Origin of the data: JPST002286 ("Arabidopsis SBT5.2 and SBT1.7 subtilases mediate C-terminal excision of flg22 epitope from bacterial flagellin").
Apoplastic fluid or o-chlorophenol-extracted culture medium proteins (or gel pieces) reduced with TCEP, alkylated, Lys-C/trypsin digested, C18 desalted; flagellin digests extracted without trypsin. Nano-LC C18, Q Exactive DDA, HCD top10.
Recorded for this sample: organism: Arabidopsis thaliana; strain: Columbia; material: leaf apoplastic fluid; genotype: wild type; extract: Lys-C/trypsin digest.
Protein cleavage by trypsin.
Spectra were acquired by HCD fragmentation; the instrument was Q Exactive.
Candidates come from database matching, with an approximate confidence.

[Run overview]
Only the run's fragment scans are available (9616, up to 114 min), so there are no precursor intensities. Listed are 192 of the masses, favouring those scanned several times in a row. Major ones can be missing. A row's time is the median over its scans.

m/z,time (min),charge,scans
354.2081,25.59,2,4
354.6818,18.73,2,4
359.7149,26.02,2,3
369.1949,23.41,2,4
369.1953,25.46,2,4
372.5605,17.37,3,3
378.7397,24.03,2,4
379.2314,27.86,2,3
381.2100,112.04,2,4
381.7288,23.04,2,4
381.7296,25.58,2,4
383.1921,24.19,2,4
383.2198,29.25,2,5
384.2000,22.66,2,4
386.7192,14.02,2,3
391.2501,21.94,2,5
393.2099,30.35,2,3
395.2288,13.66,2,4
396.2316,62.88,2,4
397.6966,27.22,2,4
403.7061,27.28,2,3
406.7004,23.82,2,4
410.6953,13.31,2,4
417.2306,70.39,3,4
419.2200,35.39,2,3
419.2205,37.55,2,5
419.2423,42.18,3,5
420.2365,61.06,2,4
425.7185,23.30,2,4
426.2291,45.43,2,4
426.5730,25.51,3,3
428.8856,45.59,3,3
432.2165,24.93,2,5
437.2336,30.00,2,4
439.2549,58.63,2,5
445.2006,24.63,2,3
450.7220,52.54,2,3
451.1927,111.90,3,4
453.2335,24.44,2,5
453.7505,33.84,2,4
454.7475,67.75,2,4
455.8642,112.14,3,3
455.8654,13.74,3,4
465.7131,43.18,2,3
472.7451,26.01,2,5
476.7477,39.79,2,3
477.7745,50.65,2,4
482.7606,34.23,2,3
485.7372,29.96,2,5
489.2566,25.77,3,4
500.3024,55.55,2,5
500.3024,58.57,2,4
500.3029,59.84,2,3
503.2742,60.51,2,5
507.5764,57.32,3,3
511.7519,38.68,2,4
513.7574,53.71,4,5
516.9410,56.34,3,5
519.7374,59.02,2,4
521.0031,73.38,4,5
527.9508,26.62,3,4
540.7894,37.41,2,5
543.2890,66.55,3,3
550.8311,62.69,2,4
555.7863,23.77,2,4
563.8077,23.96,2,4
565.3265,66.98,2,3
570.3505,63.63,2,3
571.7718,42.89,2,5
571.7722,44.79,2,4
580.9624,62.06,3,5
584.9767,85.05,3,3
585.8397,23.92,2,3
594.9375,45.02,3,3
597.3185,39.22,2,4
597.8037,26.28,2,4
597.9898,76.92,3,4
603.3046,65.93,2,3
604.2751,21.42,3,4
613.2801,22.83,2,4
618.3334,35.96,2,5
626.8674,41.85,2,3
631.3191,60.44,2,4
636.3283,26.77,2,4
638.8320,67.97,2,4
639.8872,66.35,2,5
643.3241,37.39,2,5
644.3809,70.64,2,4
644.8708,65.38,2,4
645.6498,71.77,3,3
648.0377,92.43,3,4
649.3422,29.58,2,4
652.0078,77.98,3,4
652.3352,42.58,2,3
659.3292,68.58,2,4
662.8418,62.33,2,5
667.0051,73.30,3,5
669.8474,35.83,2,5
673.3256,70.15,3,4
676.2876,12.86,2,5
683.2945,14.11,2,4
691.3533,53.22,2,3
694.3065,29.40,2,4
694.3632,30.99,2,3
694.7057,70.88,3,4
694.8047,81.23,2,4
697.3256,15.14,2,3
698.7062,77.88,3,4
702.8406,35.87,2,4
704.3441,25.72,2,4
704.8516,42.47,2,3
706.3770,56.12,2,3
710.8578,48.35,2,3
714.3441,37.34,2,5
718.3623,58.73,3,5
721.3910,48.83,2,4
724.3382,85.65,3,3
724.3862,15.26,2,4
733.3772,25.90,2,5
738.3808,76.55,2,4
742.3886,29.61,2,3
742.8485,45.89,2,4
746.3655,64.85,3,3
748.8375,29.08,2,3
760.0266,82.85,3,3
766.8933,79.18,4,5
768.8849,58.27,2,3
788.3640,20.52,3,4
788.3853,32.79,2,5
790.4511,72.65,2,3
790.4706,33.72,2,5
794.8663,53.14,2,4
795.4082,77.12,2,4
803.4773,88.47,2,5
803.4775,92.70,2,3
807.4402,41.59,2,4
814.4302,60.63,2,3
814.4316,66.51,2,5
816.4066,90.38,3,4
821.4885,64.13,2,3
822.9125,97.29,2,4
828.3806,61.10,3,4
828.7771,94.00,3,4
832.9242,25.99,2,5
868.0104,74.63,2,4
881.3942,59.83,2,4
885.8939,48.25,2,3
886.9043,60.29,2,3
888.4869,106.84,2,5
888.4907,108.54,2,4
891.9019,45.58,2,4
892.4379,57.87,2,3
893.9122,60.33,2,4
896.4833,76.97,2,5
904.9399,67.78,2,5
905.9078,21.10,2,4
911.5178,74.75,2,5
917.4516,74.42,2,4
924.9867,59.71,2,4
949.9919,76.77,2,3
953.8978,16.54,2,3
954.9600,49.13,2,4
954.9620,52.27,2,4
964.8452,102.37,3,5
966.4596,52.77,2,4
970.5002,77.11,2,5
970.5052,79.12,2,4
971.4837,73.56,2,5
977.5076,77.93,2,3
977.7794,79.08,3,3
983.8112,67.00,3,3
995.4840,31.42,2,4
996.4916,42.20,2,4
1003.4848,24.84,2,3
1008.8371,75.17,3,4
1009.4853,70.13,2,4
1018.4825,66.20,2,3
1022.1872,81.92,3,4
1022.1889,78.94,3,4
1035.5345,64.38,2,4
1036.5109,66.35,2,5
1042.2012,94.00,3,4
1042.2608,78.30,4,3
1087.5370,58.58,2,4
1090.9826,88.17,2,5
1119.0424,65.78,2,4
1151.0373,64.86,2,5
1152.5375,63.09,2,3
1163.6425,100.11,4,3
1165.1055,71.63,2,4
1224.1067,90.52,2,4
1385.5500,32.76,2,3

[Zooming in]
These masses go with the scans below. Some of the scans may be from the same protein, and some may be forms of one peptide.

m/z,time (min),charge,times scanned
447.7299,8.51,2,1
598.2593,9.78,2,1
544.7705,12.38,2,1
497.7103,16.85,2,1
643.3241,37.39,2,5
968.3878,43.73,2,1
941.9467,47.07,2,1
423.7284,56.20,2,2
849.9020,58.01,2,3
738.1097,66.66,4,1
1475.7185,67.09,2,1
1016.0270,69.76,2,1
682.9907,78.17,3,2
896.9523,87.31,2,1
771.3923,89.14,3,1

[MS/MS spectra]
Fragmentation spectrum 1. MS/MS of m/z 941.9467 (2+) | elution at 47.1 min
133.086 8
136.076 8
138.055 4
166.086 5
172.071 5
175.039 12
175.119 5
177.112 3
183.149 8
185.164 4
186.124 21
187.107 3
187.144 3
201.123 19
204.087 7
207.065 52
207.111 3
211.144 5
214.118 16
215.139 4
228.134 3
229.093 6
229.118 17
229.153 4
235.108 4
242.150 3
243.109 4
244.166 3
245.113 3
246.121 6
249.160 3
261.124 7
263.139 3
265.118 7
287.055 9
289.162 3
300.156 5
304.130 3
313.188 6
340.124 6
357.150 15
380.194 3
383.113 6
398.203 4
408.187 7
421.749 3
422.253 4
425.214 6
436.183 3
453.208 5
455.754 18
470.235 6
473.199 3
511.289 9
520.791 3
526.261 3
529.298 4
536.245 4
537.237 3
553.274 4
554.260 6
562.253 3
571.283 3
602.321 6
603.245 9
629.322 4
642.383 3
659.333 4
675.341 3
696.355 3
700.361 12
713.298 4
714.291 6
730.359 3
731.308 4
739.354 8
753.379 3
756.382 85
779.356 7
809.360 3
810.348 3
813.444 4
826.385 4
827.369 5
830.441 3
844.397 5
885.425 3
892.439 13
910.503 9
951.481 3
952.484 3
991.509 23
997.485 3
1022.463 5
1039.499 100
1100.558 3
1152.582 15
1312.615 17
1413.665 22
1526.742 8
Top candidate: NGGQLTC[Carbamidomethyl]LPGEPPC[Carbamidomethyl]LNR
Confidence in the match: 99%
Protein: GDSL esterase/lipase At1g29660 (At1g29660, Q9C7N5, Arabidopsis thaliana)
Ions assigned:
172.071 b2
175.119 y1
183.149 internal-LP-28
187.144 internal-LT-28
211.144 internal-LP
215.139 internal-LT
228.134 internal-LN
229.093 b3
242.150 internal-QL
243.109 internal-GGQ
289.162 y2
340.124 b4-17
357.150 b4
453.208 b5-17
470.235 b5
553.274 b6-18
554.260 b6-17
571.283 b6
659.333 y5
713.298 b7-18
714.291 b7-17
731.308 b7
739.354 y6-17
756.382 y6
826.385 b8-18
827.369 b8-17
844.397 b8
885.425 y7
1022.463 y9-17
1039.499 y9
1152.582 y10
1312.615 y11
1413.665 y12
1526.742 y13

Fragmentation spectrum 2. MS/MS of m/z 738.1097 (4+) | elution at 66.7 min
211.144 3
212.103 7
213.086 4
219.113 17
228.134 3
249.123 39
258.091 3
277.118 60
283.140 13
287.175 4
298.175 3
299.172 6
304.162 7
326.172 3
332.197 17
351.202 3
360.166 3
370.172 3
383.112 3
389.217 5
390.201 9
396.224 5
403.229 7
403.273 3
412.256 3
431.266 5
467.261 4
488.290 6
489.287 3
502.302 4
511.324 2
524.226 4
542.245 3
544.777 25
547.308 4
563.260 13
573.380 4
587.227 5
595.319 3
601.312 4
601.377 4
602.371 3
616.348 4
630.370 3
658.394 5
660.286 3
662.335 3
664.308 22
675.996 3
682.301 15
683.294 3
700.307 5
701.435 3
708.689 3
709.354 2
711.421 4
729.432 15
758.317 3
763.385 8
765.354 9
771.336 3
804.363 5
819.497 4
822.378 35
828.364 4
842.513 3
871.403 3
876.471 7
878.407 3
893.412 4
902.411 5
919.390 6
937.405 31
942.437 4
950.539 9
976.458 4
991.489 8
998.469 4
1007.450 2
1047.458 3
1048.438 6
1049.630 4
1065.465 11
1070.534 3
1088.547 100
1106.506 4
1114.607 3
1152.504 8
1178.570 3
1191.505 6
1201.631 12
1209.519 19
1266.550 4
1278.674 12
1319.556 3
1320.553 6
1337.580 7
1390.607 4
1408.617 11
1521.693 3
Top candidate: FALVGIGAIGC[Carbamidomethyl]SPNALAQGSQDGTTC[Carbamidomethyl]VER
Confidence in the match: 99%
Protein: GDSL esterase/lipase At1g29660 (At1g29660, Q9C7N5, Arabidopsis thaliana)
Ions assigned:
219.113 b2
228.134 internal-GIG
283.140 internal-PNA
299.172 internal-NAL
304.162 y2
332.197 b3
370.172 internal-SPNA
396.224 internal-PNAL
403.229 y3
403.273 a4
431.266 b4
467.261 internal-PNALA
488.290 b5
524.226 y9-18^2+
563.260 y4
573.380 a6
595.319 internal-PNALAQ
601.377 b6
658.394 b7
660.286 y12-18^2+
664.308 y5
701.435 a8
711.421 b8-18
729.432 b8
765.354 y6
804.363 y7-18
822.378 y7
842.513 b9
893.412 y17-18^2+
902.411 y17^2+
919.390 y8-18
937.405 y8
1047.458 y9-18
1048.438 y9-17
1065.465 y9
1152.504 y10
1191.505 y11-18
1209.519 y11
1319.556 y12-18
1320.553 y12-17
1337.580 y12
1390.607 y13-18
1408.617 y13
1521.693 y14

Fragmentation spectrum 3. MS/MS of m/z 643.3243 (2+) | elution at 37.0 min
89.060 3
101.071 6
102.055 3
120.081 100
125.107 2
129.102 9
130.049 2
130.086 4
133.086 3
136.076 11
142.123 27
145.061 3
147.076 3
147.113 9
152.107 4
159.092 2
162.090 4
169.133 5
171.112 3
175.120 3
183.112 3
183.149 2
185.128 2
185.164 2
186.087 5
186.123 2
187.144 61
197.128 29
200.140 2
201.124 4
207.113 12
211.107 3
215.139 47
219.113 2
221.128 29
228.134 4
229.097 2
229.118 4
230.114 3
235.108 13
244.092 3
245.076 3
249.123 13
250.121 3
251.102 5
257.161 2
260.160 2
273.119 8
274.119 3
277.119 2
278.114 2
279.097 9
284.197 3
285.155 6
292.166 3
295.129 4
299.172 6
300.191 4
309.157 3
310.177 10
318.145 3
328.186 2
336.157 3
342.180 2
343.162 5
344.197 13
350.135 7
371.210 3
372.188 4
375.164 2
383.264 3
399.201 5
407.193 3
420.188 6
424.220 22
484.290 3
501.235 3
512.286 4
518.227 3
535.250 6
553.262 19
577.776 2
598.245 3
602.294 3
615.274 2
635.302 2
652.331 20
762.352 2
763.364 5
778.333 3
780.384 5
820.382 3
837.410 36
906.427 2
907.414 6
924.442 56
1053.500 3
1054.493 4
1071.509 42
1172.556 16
Top candidate: ITFSGQVENYK
Confidence in the match: 99%
Protein: GDSL esterase/lipase At1g29660 (At1g29660, Q9C7N5, Arabidopsis thaliana)
Ions assigned:
101.071 imm(Q)
102.055 imm(E)
120.081 imm(F)
129.102 y1-18
130.086 y1-17
136.076 imm(Y)
145.061 internal-SG
147.113 y1
186.087 internal-GQ
187.144 a2
197.128 b2-18
200.140 internal-QV-28
201.124 internal-VE-28
207.113 internal-FS-28
211.107 internal-VE-18
215.139 b2
221.128 internal-TF-28
228.134 internal-QV
229.118 internal-VE
235.108 internal-FS
244.092 internal-EN
249.123 internal-TF
273.119 internal-SGQ
278.114 internal-NY
285.155 internal-GQV
292.166 y2-18
310.177 y2
318.145 internal-TFS-18
336.157 internal-TFS
343.162 internal-VEN
344.197 b3-18
372.188 internal-SGQV
407.193 y3-17
420.188 internal-FSGQ
424.220 y3
535.250 y4-18
553.262 y4
577.776 y10-18^2+
635.302 y5-17
652.331 y5
763.364 y6-17
780.384 y6
820.382 y7-17
837.410 y7
906.427 y8-18
907.414 y8-17
924.442 y8
1053.500 y9-18
1054.493 y9-17
1071.509 y9
1172.556 y10

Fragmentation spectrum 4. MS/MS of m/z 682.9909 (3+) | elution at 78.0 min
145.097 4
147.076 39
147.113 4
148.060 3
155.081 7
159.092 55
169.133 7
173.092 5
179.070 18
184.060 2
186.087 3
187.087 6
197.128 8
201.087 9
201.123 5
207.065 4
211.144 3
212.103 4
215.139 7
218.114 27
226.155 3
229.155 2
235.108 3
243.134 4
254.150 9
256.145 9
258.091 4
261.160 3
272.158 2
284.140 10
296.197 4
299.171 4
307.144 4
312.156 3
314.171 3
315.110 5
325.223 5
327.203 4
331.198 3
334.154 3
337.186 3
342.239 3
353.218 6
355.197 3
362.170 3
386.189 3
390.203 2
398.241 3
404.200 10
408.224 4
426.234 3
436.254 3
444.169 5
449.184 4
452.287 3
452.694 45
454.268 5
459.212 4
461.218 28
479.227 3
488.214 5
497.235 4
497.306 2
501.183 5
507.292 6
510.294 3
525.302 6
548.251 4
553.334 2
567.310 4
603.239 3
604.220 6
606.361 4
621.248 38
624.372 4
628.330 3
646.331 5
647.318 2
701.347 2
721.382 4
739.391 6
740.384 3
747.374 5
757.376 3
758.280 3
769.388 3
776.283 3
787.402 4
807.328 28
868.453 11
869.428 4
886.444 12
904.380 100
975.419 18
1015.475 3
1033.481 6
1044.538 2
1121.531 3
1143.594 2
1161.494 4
Top candidate: ATGPVVVDFWAPWC[Carbamidomethyl]GPC[Carbamidomethyl]K
Confidence in the match: 99%
Protein: Thioredoxin M2, chloroplastic (TRXM2, Q9SEU8, Arabidopsis thaliana)
Ions assigned:
145.097 a2
147.113 y1
155.081 b2-18
159.092 imm(W)
169.133 internal-PV-28
173.092 b2
197.128 internal-PV
212.103 b3-18
254.150 internal-GPV
256.145 internal-PW-28
258.091 internal-PC[Carbamidomethyl]
284.140 internal-PW
296.197 internal-PVV
307.144 y2
314.171 internal-VVD
315.110 internal-C[Carbamidomethyl]GP
334.154 internal-FW
353.218 internal-GPVV
355.197 internal-TGPV
362.170 internal-VDF
386.189 y3-18
398.241 a5
404.200 y3
408.224 b5-18
426.234 b5
444.169 internal-PWC[Carbamidomethyl]
449.184 internal-DFW
452.694 y7^2+
461.218 y4
488.214 y8^2+
497.306 a6
507.292 b6-18
510.294 internal-PVVVD
525.302 b6
548.251 internal-VDFW
604.220 y5-17
606.361 b7-18
621.248 y5
624.372 b7
721.382 b8-18
739.391 b8
758.280 internal-PWC[Carbamidomethyl]GPC[Carbamidomethyl]
807.328 y6
868.453 b9-18
904.380 y7
975.419 y8
1161.494 y9

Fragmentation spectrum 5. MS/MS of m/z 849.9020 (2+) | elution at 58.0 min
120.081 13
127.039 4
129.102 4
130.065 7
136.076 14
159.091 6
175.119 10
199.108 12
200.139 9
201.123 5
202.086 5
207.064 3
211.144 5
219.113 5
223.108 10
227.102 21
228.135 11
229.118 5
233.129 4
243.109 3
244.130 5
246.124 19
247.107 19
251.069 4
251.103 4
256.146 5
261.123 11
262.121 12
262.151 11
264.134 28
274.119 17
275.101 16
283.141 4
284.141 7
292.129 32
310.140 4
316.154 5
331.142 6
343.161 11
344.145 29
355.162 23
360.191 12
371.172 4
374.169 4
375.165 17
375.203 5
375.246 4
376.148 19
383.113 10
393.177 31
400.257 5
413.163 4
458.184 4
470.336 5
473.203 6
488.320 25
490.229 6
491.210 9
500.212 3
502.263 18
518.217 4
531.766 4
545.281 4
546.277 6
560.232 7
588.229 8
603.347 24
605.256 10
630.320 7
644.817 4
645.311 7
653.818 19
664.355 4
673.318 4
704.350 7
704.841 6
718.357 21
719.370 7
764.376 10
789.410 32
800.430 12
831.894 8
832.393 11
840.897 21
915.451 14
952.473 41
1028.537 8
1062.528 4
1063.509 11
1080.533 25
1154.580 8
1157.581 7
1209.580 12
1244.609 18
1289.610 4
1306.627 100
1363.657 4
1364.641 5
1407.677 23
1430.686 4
Top candidate: QYTPEQYADDLISR
Confidence in the match: 99%
Protein: GDSL esterase/lipase At1g29660 (At1g29660, Q9C7N5, Arabidopsis thaliana)
Ions assigned:
136.076 imm(Y)
175.119 y1
199.108 internal-TP
201.123 internal-IS
227.102 internal-PE
229.118 internal-DL
262.151 y2
264.134 a2
274.119 b2-18
275.101 b2-17
292.129 b2
344.145 internal-DDL
355.162 internal-PEQ
375.165 b3-18
376.148 b3-17
393.177 b3
473.203 b4-17
488.320 y4
490.229 b4
531.766 y9-18^2+
603.347 y5
644.817 y11-18^2+
645.311 y11-17^2+
653.818 y11^2+
789.410 y7
840.897 p-18^2+
952.473 y8
1062.528 y9-18
1063.509 y9-17
1080.533 y9
1209.580 y10
1289.610 y11-17
1306.627 y11
1407.677 y12

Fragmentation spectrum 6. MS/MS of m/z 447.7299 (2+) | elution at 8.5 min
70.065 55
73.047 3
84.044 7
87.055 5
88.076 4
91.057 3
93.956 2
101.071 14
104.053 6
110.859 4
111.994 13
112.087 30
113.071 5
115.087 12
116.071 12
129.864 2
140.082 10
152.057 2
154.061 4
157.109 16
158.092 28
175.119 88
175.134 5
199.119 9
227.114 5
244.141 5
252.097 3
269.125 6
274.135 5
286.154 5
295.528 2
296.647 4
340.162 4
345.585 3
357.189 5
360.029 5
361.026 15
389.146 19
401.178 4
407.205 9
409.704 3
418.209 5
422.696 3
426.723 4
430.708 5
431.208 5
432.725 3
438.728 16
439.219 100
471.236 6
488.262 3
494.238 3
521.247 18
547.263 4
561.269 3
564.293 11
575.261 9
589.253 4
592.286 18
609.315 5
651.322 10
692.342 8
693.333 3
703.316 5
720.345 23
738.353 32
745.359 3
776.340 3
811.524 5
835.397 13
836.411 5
Top candidate: RSYNAQR
Confidence in the match: 99%
Protein: GDSL esterase/lipase At1g29660 (At1g29660, Q9C7N5, Arabidopsis thaliana)
Ions assigned:
84.044 imm(Q-17)
87.055 imm(N)
101.071 imm(Q)
112.087 imm(R-17)
157.109 y1-18
158.092 y1-17
175.119 y1
227.114 b2-17
244.141 b2
286.154 y2-17
296.647 b5^2+
357.189 y3-17
407.205 b3
438.728 p-18^2+
439.219 p-17^2+
471.236 y4-17
488.262 y4
521.247 b4
564.293 a5
575.261 b5-17
592.286 b5
651.322 y5
703.316 b6-17
720.345 b6
738.353 y6

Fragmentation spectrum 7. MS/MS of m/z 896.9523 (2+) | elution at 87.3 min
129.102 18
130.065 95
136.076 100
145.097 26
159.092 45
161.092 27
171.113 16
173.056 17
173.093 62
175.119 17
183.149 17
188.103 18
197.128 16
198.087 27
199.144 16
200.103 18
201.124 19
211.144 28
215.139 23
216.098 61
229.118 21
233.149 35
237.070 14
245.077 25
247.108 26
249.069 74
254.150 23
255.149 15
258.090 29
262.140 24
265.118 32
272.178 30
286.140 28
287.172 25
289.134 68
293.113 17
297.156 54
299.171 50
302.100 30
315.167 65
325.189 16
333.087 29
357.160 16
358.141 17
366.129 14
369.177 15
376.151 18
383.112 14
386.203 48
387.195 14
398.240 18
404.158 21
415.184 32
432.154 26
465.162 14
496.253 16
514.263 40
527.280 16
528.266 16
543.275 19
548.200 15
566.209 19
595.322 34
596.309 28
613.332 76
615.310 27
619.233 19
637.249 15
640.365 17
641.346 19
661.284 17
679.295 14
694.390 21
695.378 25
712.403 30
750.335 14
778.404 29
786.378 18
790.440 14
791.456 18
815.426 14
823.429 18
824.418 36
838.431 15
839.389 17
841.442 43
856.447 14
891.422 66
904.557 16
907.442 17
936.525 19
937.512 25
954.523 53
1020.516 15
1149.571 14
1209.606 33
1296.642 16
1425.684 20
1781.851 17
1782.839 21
Top candidate: NTVAQVVEILGDEYTAA
Confidence in the match: 99%
Protein: GDSL esterase/lipase At1g29660 (At1g29660, Q9C7N5, Arabidopsis thaliana)
Ions assigned:
136.076 imm(Y)
161.092 y2
188.103 a2
198.087 b2-18
216.098 b2
262.140 y3
286.140 internal-LGD
287.172 a3
297.156 b3-18
299.171 internal-VAQ
302.100 internal-GDE
315.167 b3
369.177 b4-17
386.203 b4
398.240 internal-VAQV
415.184 internal-LGDE
465.162 internal-GDEY
496.253 b5-18
514.263 b5
595.322 b6-18
596.309 b6-17
613.332 b6
694.390 b7-18
695.378 b7-17
712.403 b7
823.429 b8-18
824.418 b8-17
841.442 b8
936.525 b9-18
954.523 b9

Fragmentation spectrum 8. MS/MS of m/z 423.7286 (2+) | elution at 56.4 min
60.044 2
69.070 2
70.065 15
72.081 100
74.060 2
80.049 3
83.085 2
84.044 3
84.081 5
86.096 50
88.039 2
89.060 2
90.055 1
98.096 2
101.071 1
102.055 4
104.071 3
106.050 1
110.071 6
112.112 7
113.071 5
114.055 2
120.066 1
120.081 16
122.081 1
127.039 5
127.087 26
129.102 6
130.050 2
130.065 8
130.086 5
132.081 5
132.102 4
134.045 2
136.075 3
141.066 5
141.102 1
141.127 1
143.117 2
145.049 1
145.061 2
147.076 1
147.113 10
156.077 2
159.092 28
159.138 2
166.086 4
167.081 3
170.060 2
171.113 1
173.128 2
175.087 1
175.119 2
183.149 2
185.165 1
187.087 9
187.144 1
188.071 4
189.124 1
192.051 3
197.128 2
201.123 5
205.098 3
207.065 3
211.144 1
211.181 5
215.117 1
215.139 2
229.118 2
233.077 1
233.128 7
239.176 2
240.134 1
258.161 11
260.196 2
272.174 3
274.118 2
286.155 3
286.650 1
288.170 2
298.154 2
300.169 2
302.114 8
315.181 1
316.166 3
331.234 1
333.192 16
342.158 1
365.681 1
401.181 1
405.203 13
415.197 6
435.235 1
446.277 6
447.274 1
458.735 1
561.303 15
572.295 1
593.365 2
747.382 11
Top candidate: VWDITGR
Confidence in the match: 90%
Protein: Topless-related protein 3-like isoform X1 (LOC104218047, A0A1U7VWG1, Nicotiana sylvestris)
Ions assigned:
72.081 imm(V)
74.060 imm(T)
86.096 imm(L/I)
88.039 imm(D)
159.092 imm(W)
175.119 y1
187.144 internal-IT-28
197.128 internal-IT-18
201.123 internal-DI-28
215.117 y2-17
215.139 internal-IT
229.118 internal-DI
258.161 a2
274.118 internal-WD-28
286.155 b2
302.114 internal-WD
315.181 y3-18
316.166 y3-17
333.192 y3
365.681 y6-17^2+
401.181 b3
415.197 internal-WDI
446.277 y4
561.303 y5
747.382 y6

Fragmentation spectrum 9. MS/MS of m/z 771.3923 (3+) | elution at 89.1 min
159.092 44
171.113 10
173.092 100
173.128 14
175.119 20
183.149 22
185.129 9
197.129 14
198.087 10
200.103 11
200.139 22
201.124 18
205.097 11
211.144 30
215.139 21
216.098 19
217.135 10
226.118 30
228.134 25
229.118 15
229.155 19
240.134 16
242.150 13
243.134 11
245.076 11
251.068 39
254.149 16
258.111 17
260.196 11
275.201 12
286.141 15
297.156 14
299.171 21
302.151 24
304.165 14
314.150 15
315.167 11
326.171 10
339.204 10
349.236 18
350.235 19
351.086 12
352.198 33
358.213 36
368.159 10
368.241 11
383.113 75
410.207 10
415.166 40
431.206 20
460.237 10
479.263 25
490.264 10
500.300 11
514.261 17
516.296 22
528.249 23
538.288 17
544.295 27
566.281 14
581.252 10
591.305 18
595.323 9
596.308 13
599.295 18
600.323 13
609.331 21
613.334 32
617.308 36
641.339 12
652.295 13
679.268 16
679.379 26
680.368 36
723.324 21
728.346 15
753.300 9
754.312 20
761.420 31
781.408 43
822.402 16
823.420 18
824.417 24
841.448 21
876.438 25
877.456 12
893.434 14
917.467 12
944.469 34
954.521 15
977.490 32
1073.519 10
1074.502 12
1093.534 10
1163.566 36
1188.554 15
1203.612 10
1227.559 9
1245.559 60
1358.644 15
Against scan 7, this peptide measures about 519.27 Da heavier. Shared peaks include that scan's b2, b3, b5, b6, b8 and b9. Moved by the same mass: scan 7's y2 to 680.368 (y6 here), y3 to 781.408 (y7 here).
Top candidate: NTVAQVVEILGDEYTAADYLK
Confidence in the match: 99%
Protein: GDSL esterase/lipase At1g29660 (At1g29660, Q9C7N5, Arabidopsis thaliana)
Ions assigned:
198.087 b2-18
216.098 b2
260.196 y2
286.141 internal-LGD
297.156 b3-18
299.171 internal-VAQ
315.167 b3
514.261 b5
528.249 y9-18^2+
538.288 y4
591.305 y5-18
595.323 b6-18
596.308 b6-17
609.331 y5
613.334 b6
680.368 y6
781.408 y7
823.420 b8-18
824.417 b8-17
841.448 b8
944.469 y8
954.521 b9
1073.519 y9
1188.554 y10
1227.559 y11-18
1245.559 y11
1358.644 y12

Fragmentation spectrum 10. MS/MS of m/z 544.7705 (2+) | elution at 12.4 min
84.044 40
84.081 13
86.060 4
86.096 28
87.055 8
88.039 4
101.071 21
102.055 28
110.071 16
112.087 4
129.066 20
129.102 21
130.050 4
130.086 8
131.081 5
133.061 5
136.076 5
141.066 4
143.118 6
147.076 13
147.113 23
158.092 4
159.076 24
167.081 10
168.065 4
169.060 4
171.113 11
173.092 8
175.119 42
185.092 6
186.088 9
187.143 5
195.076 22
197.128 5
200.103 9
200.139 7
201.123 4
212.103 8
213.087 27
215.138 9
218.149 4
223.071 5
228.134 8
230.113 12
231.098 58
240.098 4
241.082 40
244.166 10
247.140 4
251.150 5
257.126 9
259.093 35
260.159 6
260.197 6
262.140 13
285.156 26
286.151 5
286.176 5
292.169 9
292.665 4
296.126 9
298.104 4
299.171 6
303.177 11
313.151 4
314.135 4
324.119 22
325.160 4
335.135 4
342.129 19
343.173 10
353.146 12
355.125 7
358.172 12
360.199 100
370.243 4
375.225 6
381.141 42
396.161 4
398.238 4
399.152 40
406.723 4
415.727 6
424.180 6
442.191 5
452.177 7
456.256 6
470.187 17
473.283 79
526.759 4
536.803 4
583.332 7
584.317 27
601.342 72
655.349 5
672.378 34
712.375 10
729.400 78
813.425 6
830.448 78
Top candidate: EETGAQLGQR
Confidence in the match: 99%
Protein: GDSL esterase/lipase At1g29660 (At1g29660, Q9C7N5, Arabidopsis thaliana)
Ions assigned:
84.044 imm(E-18)
86.096 imm(L/I)
101.071 imm(Q)
102.055 a1
112.087 imm(R-17)
129.066 internal-GA
131.081 internal-TG-28
141.066 internal-TG-18
143.118 internal-LG-28
158.092 y1-17
159.076 internal-TG
171.113 internal-LG
175.119 y1
186.088 internal-GQ
200.103 internal-AQ
212.103 internal-TGA-18
230.113 internal-TGA
231.098 a2
241.082 b2-18
257.126 internal-GAQ
259.093 b2
286.151 y2-17
299.171 internal-QLG
303.177 y2
342.129 b3-18
343.173 y3-17
358.172 internal-TGAQ
360.199 y3
399.152 b4-18
406.723 y8-18^2+
415.727 y8^2+
456.256 y4-17
470.187 b5-18
473.283 y4
584.317 y5-17
601.342 y5
655.349 y6-17
672.378 y6
712.375 y7-17
729.400 y7
813.425 y8-17
830.448 y8

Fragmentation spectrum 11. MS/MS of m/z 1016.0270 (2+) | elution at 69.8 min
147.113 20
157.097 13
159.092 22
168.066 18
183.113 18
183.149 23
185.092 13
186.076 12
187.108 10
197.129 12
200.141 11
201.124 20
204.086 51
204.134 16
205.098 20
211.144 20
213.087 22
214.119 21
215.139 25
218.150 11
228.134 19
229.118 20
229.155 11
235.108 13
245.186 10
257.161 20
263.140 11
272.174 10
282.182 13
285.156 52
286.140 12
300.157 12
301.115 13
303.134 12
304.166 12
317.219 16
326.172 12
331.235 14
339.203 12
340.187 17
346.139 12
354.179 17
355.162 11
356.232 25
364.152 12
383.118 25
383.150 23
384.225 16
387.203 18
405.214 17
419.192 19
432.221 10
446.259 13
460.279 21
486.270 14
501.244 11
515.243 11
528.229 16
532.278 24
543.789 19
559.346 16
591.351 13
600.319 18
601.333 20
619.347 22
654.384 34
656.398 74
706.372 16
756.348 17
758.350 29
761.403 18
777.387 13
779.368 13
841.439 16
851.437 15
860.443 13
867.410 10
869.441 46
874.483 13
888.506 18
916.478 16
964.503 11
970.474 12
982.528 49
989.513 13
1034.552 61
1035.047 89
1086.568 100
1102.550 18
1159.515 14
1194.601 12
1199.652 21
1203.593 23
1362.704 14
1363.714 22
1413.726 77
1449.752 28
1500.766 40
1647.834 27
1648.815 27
Top candidate: GVGAVFSPITGEMEPIEIGK
Confidence in the match: 99%
Protein: Uncharacterized protein At2g44760 (O80515, Arabidopsis thaliana)
Ions assigned:
147.113 y1
157.097 b2
187.108 y2-17
204.134 y2
214.119 b3
228.134 internal-VGA
257.161 a4
285.156 b4
300.157 internal-EIG
317.219 y3
340.187 internal-EPI
356.232 a5
384.225 b5
405.214 internal-AVFS
446.259 y4
559.346 y5
600.319 b7-18
656.398 y6
916.478 y8
1102.550 y10
1203.593 y11
1413.726 y13
1500.766 y14
1647.834 y15

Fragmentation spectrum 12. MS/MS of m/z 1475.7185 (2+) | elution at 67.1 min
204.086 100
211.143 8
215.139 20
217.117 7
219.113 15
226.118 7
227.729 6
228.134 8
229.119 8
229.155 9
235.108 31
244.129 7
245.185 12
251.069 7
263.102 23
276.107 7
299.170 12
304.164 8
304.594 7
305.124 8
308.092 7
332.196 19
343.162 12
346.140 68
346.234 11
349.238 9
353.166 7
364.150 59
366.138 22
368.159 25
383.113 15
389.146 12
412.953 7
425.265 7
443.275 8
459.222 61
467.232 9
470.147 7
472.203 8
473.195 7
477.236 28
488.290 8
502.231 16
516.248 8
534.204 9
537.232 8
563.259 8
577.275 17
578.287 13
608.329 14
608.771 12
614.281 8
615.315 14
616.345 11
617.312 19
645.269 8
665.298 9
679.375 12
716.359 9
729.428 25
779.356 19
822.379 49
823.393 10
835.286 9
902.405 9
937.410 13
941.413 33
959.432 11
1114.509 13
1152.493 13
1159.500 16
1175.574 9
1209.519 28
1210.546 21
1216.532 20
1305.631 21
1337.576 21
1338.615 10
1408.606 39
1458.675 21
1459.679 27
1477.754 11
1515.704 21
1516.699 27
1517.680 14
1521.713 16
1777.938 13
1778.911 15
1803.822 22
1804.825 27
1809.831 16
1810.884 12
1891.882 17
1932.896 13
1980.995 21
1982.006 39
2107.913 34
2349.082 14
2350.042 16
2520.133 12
Top candidate: FALVGIGAIGC[Carbamidomethyl]SPNALAQGSQDGTTC[Carbamidomethyl]VER picked at isotope +1
Confidence in the match: 90%
Protein: GDSL esterase/lipase At1g29660 (At1g29660, Q9C7N5, Arabidopsis thaliana)
Ions assigned:
219.113 b2
304.164 y2
332.196 b3
488.290 b5
563.259 y4
729.428 b8
822.379 y7
902.405 y17^2+
937.410 y8
1152.493 y10
1209.519 y11
1337.576 y12
1408.606 y13
1521.713 y14
1803.822 y17
1804.825 y17 M+1
2107.913 y20
2349.082 y23

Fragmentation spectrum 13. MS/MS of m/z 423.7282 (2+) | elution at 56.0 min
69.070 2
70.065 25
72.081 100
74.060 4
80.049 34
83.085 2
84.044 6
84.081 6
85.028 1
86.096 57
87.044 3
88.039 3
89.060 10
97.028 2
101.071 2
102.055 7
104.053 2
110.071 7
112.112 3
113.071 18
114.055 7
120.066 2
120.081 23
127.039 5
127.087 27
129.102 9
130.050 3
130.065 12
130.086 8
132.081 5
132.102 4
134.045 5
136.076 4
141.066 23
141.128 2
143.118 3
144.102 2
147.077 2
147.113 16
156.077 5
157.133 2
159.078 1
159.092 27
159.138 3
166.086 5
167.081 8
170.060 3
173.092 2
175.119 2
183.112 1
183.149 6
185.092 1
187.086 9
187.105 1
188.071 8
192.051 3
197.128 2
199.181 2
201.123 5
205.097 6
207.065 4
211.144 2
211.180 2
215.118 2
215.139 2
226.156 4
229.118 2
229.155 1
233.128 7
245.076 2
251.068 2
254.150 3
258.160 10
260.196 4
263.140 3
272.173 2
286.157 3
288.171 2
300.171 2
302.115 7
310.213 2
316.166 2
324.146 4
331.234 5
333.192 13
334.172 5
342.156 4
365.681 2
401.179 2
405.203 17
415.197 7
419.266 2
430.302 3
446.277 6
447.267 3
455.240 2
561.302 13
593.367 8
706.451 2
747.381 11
Same precursor as scan 8 and at about the same time. Shared peaks include that scan's b2, b3, y1, y3, y4, y5 and y6.
Top candidate: VWDITGR
Confidence in the match: 95%
Protein: Topless-related protein 3-like isoform X1 (LOC104218047, A0A1U7VWG1, Nicotiana sylvestris)
Ions assigned:
72.081 imm(V)
74.060 imm(T)
86.096 imm(L/I)
88.039 imm(D)
159.092 imm(W)
175.119 y1
215.118 y2-17
258.160 a2
286.157 b2
316.166 y3-17
333.192 y3
365.681 y6-17^2+
401.179 b3
415.197 internal-WDI
446.277 y4
561.302 y5
747.381 y6

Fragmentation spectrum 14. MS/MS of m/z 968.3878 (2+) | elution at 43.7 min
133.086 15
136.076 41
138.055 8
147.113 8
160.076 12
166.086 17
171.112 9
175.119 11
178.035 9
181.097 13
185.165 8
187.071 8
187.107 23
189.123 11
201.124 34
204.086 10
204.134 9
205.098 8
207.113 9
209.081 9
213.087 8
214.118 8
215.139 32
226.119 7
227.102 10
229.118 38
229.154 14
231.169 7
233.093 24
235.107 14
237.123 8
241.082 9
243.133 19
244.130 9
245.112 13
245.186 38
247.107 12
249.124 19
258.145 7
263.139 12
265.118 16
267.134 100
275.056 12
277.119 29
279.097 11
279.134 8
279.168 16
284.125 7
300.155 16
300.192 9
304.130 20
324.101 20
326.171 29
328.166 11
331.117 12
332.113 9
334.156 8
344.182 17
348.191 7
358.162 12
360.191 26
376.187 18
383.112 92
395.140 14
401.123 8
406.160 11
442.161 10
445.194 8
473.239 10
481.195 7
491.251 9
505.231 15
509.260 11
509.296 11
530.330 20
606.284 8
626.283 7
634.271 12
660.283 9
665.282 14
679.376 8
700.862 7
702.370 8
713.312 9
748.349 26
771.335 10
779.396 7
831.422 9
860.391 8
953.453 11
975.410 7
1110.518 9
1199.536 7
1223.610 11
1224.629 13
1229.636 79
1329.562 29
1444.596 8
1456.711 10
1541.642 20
Top candidate: YC[Carbamidomethyl]APDPEQDFSSGYDGK
Confidence in the match: 90%
Protein: Vacuolar-sorting receptor 3 (VSR3, O80977, Arabidopsis thaliana) (or a close relative)
Ions assigned:
136.076 imm(Y)
147.113 y1
187.107 y2-17
204.134 y2
324.101 b2
395.140 b3
626.283 y6
665.282 y12^2+
713.312 y7
771.335 y14^2+
860.391 y8
975.410 y9
1329.562 y12
1444.596 y13
1541.642 y14

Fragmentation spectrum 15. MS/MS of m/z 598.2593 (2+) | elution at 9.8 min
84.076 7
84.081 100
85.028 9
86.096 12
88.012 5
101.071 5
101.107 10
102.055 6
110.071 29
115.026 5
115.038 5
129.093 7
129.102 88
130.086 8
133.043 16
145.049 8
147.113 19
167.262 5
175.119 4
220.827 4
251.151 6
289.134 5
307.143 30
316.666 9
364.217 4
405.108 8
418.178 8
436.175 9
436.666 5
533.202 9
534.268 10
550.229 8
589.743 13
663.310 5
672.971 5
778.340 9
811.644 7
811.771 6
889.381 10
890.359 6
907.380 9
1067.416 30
Top candidate: KC[Carbamidomethyl]EDINEC[Carbamidomethyl]K
Confidence in the match: 99%
Protein: Vacuolar-sorting receptor 3 (VSR3, O80977, Arabidopsis thaliana) (or a close relative)
Ions assigned:
84.081 imm(K-17)
86.096 imm(L/I)
101.107 a1
102.055 imm(E)
129.102 y1-18
130.086 y1-17
133.043 imm(C(cam))
147.113 y1
289.134 b2
307.143 y2
405.108 internal-C[Carbamidomethyl]ED
418.178 b3
533.202 b4
550.229 y4
589.743 p-17^2+
663.310 y5
778.340 y6
889.381 b7
890.359 y7-17
907.380 y7
1067.416 y8

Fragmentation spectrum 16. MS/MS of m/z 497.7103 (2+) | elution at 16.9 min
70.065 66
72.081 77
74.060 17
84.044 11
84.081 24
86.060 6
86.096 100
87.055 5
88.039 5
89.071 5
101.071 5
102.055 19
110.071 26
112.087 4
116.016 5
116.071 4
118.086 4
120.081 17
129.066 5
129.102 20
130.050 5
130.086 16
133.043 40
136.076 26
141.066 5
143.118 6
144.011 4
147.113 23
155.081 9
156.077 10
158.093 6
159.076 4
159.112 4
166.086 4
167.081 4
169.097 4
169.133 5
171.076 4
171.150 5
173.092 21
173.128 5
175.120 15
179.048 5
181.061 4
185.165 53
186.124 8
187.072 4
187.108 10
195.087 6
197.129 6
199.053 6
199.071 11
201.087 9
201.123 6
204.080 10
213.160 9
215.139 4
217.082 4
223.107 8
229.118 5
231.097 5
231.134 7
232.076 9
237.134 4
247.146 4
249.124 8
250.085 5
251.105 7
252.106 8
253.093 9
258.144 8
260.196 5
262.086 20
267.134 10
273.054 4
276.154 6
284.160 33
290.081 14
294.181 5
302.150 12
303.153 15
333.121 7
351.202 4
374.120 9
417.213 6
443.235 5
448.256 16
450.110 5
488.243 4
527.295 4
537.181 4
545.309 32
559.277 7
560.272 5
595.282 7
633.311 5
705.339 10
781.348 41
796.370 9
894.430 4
Top candidate: C[Carbamidomethyl]EC[Carbamidomethyl]PPGFK
Confidence in the match: 99%
Protein: Vacuolar-sorting receptor 3 (VSR3, O80977, Arabidopsis thaliana) (or a close relative)
Ions assigned:
70.065 imm(P)
84.044 imm(E-18)
84.081 imm(K-17)
102.055 imm(E)
120.081 imm(F)
129.102 y1-18
130.086 y1-17
133.043 a1
147.113 y1
262.086 a2
290.081 b2
294.181 y2
302.150 internal-PGF
351.202 y3
448.256 y4
450.110 b3
545.309 y5
705.339 y6

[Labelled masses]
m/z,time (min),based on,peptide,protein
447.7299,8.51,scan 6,RSYNAQR,At1g29660
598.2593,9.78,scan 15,KC[Carbamidomethyl]EDINEC[Carbamidomethyl]K,VSR3 (or a close relative)
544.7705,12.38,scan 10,EETGAQLGQR,At1g29660
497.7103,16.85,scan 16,C[Carbamidomethyl]EC[Carbamidomethyl]PPGFK,VSR3 (or a close relative)
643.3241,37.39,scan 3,ITFSGQVENYK,At1g29660
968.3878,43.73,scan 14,YC[Carbamidomethyl]APDPEQDFSSGYDGK,VSR3 (or a close relative)
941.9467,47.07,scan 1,NGGQLTC[Carbamidomethyl]LPGEPPC[Carbamidomethyl]LNR,At1g29660
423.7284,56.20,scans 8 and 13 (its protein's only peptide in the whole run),VWDITGR,Topless-related protein 3-like isoform X1 (A0A1U7VWG1) (rests on one peptide)
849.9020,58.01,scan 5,QYTPEQYADDLISR,At1g29660
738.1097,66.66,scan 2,FALVGIGAIGC[Carbamidomethyl]SPNALAQGSQDGTTC[Carbamidomethyl]VER,At1g29660
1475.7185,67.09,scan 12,FALVGIGAIGC[Carbamidomethyl]SPNALAQGSQDGTTC[Carbamidomethyl]VER picked at isotope +1,At1g29660
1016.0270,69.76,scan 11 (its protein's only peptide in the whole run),GVGAVFSPITGEMEPIEIGK,Uncharacterized protein At2g44760 (O80515) (rests on one peptide)
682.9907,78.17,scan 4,ATGPVVVDFWAPWC[Carbamidomethyl]GPC[Carbamidomethyl]K,TRXM2
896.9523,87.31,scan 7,NTVAQVVEILGDEYTAA,At1g29660
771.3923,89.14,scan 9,NTVAQVVEILGDEYTAADYLK,At1g29660

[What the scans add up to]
- Scans 1, 2, 3, 5, 6, 7, 9, 10 and 12: 8 peptides of GDSL esterase/lipase At1g29660 (At1g29660, Q9C7N5, Arabidopsis thaliana). These scans cover residues 117-158, 186-199, 215-243, 305-321 and 343-349 of its 364 residues.
- Scans 14, 15 and 16: 3 peptides of Vacuolar-sorting receptor 3 (VSR3, O80977, Arabidopsis thaliana). These scans cover residues 261-277, 501-508 and 514-522 of its 628 residues. Each could also come from a close relative.